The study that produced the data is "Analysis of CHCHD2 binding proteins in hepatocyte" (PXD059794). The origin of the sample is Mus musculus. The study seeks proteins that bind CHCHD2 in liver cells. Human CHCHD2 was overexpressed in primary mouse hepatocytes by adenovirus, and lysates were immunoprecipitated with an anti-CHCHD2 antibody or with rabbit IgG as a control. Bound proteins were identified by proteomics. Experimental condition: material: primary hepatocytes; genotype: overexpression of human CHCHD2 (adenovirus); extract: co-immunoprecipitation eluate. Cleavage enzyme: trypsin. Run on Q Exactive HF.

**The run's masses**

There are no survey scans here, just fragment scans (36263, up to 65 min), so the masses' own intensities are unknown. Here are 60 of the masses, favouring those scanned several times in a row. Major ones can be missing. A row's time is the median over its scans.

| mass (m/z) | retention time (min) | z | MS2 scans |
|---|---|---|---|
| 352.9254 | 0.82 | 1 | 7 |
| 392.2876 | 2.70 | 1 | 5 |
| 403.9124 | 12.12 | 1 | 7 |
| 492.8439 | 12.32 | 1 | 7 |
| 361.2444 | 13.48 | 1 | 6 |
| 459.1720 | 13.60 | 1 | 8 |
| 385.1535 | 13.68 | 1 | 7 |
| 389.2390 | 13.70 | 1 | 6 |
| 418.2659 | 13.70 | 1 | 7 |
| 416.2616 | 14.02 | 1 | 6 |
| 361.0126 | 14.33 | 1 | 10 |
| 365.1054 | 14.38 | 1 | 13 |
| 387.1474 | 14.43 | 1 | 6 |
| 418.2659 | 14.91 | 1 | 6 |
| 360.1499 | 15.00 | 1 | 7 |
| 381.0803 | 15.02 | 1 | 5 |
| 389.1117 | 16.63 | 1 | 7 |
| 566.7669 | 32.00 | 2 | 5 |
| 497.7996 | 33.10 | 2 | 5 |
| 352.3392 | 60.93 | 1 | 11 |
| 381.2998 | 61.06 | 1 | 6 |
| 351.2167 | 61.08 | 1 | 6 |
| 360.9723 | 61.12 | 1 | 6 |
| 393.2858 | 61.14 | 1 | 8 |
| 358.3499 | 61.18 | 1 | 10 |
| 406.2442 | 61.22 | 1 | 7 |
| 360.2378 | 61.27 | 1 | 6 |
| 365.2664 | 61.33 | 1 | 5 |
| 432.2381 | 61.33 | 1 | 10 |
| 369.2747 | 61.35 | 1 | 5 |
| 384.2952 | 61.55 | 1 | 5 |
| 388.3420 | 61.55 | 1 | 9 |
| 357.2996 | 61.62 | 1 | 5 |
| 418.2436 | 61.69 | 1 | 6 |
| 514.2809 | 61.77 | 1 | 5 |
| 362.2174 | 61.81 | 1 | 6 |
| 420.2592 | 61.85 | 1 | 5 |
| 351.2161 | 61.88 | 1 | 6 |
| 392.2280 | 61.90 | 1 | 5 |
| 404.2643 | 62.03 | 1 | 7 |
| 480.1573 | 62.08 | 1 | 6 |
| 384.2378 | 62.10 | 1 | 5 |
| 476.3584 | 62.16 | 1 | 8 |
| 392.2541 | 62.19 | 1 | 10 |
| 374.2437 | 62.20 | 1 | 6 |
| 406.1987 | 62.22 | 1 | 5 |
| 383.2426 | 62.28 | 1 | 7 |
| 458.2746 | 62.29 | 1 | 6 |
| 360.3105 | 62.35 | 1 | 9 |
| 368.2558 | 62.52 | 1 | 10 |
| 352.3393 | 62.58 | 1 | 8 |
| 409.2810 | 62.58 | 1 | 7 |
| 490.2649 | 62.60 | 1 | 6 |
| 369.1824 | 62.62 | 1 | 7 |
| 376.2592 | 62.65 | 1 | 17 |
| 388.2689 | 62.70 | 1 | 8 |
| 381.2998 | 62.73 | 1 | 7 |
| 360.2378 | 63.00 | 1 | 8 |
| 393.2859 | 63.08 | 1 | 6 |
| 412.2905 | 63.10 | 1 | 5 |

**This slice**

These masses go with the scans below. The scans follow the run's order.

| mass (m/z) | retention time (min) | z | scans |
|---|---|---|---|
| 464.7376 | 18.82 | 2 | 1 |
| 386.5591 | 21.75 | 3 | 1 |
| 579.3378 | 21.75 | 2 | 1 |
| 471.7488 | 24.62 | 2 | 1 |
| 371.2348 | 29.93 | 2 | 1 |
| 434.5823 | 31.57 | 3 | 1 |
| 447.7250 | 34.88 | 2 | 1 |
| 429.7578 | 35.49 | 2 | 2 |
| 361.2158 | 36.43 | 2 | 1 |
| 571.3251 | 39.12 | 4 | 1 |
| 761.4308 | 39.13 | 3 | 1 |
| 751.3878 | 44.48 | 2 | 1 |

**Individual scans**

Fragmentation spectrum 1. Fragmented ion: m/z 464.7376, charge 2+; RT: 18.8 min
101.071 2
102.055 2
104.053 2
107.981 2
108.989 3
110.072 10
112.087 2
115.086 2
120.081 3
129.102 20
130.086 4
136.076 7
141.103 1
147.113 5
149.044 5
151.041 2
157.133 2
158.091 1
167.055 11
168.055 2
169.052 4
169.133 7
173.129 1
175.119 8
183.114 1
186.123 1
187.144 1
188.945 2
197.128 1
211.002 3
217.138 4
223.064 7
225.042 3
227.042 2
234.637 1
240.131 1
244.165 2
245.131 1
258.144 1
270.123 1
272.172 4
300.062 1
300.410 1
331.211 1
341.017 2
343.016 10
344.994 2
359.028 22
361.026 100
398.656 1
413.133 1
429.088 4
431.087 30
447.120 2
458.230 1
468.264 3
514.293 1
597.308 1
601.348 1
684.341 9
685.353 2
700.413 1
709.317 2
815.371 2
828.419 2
Fragment assignments:
102.055  imm(E)
104.053  imm(M)
110.072  imm(H)
112.087  imm(R-17)
158.091  y1-17
175.119  y1
217.138  a2
234.637  y4^2
245.131  b2
331.211  y3
468.264  y4
597.308  y5
684.341  y6
815.371  y7
Best candidate: LMSEHGVR (confidence 90%)

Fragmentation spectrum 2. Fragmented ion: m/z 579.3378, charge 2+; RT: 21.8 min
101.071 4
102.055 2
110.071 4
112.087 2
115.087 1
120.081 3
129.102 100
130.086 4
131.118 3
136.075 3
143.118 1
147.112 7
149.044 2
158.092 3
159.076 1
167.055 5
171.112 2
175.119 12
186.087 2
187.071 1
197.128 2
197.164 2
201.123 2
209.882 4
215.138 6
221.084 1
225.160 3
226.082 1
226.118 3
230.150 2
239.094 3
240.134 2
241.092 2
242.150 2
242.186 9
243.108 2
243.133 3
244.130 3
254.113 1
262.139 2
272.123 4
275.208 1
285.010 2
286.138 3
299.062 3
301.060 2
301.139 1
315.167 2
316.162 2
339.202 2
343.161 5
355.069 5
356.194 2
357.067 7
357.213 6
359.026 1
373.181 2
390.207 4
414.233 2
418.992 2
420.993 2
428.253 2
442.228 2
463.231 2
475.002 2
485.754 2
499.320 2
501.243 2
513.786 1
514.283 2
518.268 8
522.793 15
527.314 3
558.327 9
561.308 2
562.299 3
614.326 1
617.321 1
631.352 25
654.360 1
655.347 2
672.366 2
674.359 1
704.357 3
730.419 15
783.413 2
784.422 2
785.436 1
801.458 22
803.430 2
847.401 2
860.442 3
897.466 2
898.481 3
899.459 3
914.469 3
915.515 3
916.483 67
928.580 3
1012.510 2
Fragment assignments:
101.071  imm(Q)
112.087  imm(R-17)
143.118  int. AV-28
158.092  y1-17
159.076  int. DA-28
171.112  int. AV
175.119  y1
187.071  int. DA
225.160  b2-17
242.150  int. IQ
242.186  b2
243.108  int. QN
244.130  int. KD
286.138  int. DAV
315.167  int. KDA
339.202  b3-18
356.194  int. IQN
357.213  b3
373.181  y3-17
390.207  y3
414.233  int. KDAV
428.253  b4
499.320  a5
501.243  y4-17
513.786  y9-18^2
514.283  y9-17^2
518.268  y4
522.793  y9^2
527.314  b5
614.326  y5-17
631.352  y5
730.419  y6
784.422  y7-17
801.458  y7
898.481  y8-18
899.459  y8-17
916.483  y8
Best candidate: LKDAVIQNTR (confidence 99%)

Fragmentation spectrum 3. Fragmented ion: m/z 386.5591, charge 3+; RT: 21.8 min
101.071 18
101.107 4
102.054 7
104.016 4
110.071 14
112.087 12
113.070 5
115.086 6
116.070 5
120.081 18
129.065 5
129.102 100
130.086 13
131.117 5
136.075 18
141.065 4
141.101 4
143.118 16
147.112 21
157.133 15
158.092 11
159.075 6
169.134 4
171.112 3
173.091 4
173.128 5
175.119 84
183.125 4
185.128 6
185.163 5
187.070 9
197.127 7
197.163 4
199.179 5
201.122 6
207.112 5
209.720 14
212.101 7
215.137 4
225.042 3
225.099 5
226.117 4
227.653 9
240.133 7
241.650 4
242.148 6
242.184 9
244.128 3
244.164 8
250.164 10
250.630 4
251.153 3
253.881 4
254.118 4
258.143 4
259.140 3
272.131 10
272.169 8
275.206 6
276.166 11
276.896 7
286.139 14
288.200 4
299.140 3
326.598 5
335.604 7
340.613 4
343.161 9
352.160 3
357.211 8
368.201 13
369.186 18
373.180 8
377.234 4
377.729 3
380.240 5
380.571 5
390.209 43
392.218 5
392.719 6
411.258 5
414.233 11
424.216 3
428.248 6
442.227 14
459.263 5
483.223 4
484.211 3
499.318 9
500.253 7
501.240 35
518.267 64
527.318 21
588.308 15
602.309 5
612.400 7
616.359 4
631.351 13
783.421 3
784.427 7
The same neutral mass as scan 2, in a different charge state and at about the same time. The peaks in common include scan 2's b2, b3, b4, b5, y1, y3, y4 and y5.
Fragment assignments:
101.071  imm(Q)
101.107  imm(K)
112.087  imm(R-17)
158.092  y1-17
175.119  y1
242.184  b2
250.630  y4-18^2
259.140  y2-17
276.166  y2
286.139  int. DAV
357.211  b3
373.180  y3-17
390.209  y3
392.719  y7-17^2
414.233  int. KDAV
428.248  b4
500.253  y4-18
501.240  y4-17
518.267  y4
527.318  b5
631.351  y5
784.427  y7-17
Best candidate: LKDAVIQNTR (confidence 98%)

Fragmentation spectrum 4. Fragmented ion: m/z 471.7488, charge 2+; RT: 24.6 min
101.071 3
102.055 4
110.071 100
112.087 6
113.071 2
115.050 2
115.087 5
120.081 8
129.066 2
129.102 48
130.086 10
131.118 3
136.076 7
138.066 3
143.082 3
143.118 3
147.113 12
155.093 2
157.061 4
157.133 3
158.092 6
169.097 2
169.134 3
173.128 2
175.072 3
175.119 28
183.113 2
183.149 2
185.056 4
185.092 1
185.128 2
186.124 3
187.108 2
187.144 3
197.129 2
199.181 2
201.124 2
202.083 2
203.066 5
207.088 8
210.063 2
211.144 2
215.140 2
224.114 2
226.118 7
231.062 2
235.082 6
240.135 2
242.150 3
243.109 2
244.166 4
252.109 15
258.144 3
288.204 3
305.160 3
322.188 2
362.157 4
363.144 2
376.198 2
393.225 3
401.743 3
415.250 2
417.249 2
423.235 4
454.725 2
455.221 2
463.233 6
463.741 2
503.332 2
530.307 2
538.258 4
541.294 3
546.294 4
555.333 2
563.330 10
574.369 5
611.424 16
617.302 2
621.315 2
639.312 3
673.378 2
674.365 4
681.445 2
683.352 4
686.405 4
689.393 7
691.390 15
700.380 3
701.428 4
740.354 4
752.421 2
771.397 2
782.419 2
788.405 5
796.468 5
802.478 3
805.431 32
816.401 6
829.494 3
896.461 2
Fragment assignments:
101.071  imm(Q)
110.071  imm(H)
112.087  imm(R-17)
120.081  imm(F)
157.133  int. LA-28
158.092  y1-17
175.119  y1
185.128  int. LA
224.114  a2
235.082  b2-17
242.150  int. GLA
243.109  int. NQ
252.109  b2
305.160  y2-17
322.188  y2
362.157  b3-18
363.144  b3-17
376.198  y3-17
393.225  y3
463.233  parent-17^2
563.330  y5
621.315  b6
674.365  y6-17
691.390  y6
788.405  y7-17
805.431  y7
Best candidate: HNQGLAFR (confidence 99%)

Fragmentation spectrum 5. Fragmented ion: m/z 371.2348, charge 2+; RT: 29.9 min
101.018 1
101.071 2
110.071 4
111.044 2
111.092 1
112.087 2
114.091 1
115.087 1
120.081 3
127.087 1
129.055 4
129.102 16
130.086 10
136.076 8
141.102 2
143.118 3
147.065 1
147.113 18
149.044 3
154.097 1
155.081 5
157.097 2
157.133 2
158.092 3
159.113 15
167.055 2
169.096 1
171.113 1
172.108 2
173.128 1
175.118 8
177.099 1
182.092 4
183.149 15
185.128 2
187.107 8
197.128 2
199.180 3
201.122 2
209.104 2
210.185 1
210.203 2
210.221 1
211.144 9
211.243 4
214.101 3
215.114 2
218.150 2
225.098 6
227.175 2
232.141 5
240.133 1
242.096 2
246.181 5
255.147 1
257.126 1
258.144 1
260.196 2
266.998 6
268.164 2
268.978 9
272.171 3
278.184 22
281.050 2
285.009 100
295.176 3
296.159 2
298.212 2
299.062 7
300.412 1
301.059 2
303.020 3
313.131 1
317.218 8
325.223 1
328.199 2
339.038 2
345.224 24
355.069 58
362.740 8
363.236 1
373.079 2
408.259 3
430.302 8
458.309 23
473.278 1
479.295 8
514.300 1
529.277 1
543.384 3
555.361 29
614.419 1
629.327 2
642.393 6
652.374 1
Fragment assignments:
112.087  imm(R-17)
158.092  y1-17
159.113  a2
169.096  b2-18
175.118  y1
187.107  b2
215.114  y2-17
232.141  y2
278.184  y5^2
328.199  y3-17
345.224  y3
458.309  y4
555.361  y5
642.393  y6
Best candidate: VSPLIGR (confidence 99%)

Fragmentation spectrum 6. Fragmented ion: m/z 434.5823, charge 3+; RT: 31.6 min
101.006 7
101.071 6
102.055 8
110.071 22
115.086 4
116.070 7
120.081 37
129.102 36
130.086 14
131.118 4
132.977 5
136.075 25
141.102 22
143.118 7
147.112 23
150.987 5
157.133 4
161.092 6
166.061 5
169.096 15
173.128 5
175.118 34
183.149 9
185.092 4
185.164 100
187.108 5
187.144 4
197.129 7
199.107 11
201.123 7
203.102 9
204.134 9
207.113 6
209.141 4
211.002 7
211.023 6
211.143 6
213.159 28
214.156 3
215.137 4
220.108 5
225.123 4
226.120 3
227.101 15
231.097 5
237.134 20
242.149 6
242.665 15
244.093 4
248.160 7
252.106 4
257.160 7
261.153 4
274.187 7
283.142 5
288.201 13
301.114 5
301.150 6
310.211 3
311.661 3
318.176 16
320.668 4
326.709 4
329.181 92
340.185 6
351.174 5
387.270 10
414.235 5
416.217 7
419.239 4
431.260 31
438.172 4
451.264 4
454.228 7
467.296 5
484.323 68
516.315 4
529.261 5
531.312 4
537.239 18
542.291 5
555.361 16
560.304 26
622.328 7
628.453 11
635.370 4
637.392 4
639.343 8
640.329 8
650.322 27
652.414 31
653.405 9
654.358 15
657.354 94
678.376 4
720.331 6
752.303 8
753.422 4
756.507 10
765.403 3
Fragment assignments: nothing assigned
Best candidate: unassigned

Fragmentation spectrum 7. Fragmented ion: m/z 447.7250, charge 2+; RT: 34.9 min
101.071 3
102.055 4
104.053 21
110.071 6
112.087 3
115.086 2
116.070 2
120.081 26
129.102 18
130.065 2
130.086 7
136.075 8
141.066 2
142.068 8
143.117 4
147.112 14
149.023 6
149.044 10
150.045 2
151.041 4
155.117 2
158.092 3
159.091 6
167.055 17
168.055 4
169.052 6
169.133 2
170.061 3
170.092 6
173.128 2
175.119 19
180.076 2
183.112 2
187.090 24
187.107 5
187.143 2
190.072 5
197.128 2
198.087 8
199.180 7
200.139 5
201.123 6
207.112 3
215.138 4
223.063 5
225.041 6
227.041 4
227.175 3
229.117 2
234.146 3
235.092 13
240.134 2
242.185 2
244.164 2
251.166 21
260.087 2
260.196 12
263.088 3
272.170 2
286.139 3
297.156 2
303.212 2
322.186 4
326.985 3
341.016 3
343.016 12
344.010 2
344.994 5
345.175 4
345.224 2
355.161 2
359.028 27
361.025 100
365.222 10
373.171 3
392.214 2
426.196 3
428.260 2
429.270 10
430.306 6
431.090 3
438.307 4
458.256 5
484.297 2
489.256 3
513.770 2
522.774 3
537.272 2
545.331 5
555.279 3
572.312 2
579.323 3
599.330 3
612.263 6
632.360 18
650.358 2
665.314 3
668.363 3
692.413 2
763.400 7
Fragment assignments:
104.053  imm(M)
129.102  y1-18
130.086  y1-17
147.112  y1
235.092  a2
242.185  y2-18
260.196  y2
263.088  b2
430.306  y4
545.331  y5
632.360  y6
763.400  y7
Best candidate: MMSN(+0.98)GILK (confidence 95%)

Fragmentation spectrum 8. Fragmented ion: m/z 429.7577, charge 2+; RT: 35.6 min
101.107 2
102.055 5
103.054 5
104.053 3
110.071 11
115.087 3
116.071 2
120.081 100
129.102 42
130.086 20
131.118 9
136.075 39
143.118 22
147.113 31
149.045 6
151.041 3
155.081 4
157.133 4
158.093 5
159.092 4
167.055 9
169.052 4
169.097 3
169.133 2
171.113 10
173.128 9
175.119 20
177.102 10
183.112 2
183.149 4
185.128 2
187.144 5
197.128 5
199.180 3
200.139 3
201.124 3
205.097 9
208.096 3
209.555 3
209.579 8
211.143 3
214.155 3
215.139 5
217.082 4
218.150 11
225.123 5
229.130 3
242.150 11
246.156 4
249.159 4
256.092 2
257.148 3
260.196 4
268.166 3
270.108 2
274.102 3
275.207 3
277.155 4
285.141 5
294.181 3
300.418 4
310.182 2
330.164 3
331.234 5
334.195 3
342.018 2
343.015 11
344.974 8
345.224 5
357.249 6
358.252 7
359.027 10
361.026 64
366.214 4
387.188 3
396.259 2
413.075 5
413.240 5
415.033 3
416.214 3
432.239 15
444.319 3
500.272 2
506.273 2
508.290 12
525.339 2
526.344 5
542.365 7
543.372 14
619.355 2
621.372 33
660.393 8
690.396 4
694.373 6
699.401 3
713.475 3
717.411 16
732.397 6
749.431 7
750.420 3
Fragment assignments: nothing assigned
Best candidate: none found

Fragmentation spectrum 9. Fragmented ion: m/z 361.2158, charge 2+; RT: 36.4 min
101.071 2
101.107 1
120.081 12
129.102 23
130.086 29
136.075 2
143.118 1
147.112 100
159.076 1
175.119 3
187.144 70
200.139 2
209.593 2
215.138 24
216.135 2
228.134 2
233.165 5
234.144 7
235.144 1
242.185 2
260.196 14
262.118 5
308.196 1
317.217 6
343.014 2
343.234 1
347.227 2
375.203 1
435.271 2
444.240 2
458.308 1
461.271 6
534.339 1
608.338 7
Fragment assignments: nothing assigned
Best candidate: unknown

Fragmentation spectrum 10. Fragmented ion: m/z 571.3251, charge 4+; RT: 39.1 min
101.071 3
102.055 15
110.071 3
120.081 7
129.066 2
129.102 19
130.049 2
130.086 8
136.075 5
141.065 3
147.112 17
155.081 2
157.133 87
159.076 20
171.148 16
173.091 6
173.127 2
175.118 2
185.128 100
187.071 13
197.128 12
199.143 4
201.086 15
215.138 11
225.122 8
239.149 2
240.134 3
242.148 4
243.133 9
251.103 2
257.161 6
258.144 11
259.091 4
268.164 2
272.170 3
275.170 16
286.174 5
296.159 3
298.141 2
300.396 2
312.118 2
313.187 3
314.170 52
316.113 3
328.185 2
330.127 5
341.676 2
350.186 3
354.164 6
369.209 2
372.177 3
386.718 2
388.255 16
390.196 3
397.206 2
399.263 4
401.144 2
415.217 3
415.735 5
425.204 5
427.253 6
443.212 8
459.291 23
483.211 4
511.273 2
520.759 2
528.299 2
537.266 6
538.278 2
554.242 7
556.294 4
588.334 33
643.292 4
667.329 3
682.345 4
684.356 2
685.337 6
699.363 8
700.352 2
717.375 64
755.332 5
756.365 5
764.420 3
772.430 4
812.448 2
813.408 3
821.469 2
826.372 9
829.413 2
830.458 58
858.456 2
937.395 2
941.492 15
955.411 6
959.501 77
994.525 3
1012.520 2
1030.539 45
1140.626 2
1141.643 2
Fragment assignments:
101.071  imm(Q)
129.102  y1-18
130.086  y1-17
147.112  y1
171.148  a2
199.143  b2
258.144  y6^3
286.174  a3
296.159  b3-18
314.170  b3
386.718  y6^2
764.420  y14^2
772.430  y6
812.448  y15-17^2
1140.626  y10
Best candidate: VVDSLQLTGTKPVATPVDWKK (confidence 85%)
Probable second peptide in the scan: LAELEEALQK (2+), giving b2 185.128, y2 275.170, y3 388.255, b4 427.253, y4 459.291, b5 556.294, y5 588.334, b6 685.337, y6 717.375, y7 830.458, y8 959.501, y9 1030.539

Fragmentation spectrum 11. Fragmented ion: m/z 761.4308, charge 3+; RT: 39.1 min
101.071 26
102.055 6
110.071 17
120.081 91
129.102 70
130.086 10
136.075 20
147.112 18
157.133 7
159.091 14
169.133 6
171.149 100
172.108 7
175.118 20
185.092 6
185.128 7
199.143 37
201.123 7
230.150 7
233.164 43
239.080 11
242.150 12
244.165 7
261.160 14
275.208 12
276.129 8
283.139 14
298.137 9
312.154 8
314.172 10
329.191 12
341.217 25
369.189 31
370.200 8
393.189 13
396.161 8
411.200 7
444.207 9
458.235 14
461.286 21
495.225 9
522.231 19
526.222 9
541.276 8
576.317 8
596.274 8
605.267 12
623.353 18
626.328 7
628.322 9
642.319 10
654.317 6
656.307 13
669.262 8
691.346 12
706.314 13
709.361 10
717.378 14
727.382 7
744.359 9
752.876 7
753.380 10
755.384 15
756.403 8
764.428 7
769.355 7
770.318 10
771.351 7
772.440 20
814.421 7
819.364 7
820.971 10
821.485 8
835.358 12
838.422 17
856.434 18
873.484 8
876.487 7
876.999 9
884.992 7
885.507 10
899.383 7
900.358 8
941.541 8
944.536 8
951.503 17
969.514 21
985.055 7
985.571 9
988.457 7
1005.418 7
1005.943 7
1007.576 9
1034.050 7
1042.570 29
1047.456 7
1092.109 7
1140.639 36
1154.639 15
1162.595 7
The same neutral mass as scan 10, in a different charge state and at about the same time. Shared peaks include that scan's b2, b3, y1, y6, y10 and y14^2.
Fragment assignments:
101.071  imm(Q)
129.102  y1-18
130.086  y1-17
147.112  y1
159.091  imm(W)
171.149  a2
199.143  b2
275.208  y2
312.154  int. PVD
314.172  b3
329.191  y5-18^2
444.207  int. DSLQ
461.286  y3
576.317  y4
626.328  int. PVDWK
764.428  y14^2
772.440  y6
820.971  y15^2
873.484  y7
876.487  y16-17^2
884.992  y16^2
941.541  y17^2
985.055  y18^2
1034.050  y19-17^2
1042.570  y19^2
1092.109  y20^2
1140.639  y10
Best candidate: VVDSLQLTGTKPVATPVDWKK (confidence 99%)
Probable second peptide in the scan: FLSNGHVTIPGQQDKDMFQETM(+15.99)EAM(+15.99)R (4+), giving y1 175.118, b2 261.160, y3 393.189, y4 522.231, b7 755.384, y6 770.318, b8 856.434, b9 969.514

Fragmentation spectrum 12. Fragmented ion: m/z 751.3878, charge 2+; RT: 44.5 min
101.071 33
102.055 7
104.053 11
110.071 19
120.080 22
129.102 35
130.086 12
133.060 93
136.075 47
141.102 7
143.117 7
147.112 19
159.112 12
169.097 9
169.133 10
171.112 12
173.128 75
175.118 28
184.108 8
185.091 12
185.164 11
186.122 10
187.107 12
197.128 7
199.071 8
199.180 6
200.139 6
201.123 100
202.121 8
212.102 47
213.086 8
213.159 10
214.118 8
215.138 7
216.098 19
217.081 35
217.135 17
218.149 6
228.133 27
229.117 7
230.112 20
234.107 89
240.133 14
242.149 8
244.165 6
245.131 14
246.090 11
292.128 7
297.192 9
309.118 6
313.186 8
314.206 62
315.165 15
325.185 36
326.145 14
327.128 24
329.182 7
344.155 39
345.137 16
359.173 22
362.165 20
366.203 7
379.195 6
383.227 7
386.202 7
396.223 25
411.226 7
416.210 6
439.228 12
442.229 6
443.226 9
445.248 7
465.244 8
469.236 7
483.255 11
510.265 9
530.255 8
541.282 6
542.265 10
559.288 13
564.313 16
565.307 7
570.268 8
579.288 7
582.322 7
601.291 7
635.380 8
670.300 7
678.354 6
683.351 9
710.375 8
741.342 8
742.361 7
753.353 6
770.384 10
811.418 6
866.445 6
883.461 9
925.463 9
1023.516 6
Fragment assignments:
101.071  imm(Q)
104.053  imm(M)
133.060  y1
159.112  int. SV-28
169.097  int. SV-18
173.128  a2
184.108  int. NP-28
185.164  int. VL-28
187.107  int. SV
200.139  int. NI-28
201.123  b2
212.102  int. NP
213.159  int. VL
216.098  y2-18
217.081  y2-17
217.135  int. LM-28
228.133  int. NI
230.112  int. QT
234.107  y2
245.131  int. LM
246.090  int. MN
314.206  b3
315.165  int. SVQ
325.185  int. PNI
326.145  int. NPN
329.182  int. VQT
344.155  y3-18
345.137  y3-17
359.173  int. LMN
362.165  y3
386.202  int. NIAS
396.223  int. PNIA
416.210  int. SVQT
439.228  int. NPNI
443.226  y4-18
445.248  b4
483.255  int. PNIAS
530.255  y5-18
541.282  b5-18
542.265  b5-17
559.288  b5
582.322  int. PNIASV
601.291  y6-18
753.353  b7-17
770.384  b7
866.445  b8-17
883.461  b8
925.463  y9-18
1023.516  b10-18
Best candidate: TVLMNPNIASVQTN (confidence 99%)

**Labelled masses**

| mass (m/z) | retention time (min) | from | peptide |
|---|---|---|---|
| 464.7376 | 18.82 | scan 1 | LMSEHGVR |
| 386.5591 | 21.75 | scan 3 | LKDAVIQNTR |
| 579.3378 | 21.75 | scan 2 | LKDAVIQNTR |
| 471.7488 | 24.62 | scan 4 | HNQGLAFR |
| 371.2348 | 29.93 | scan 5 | VSPLIGR |
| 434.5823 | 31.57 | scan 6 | unlabelled |
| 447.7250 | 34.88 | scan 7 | MMSN(+0.98)GILK |
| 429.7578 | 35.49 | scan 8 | unlabelled |
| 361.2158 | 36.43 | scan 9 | unlabelled |
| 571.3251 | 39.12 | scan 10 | VVDSLQLTGTKPVATPVDWKK |
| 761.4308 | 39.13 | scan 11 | VVDSLQLTGTKPVATPVDWKK |
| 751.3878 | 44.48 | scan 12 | TVLMNPNIASVQTN |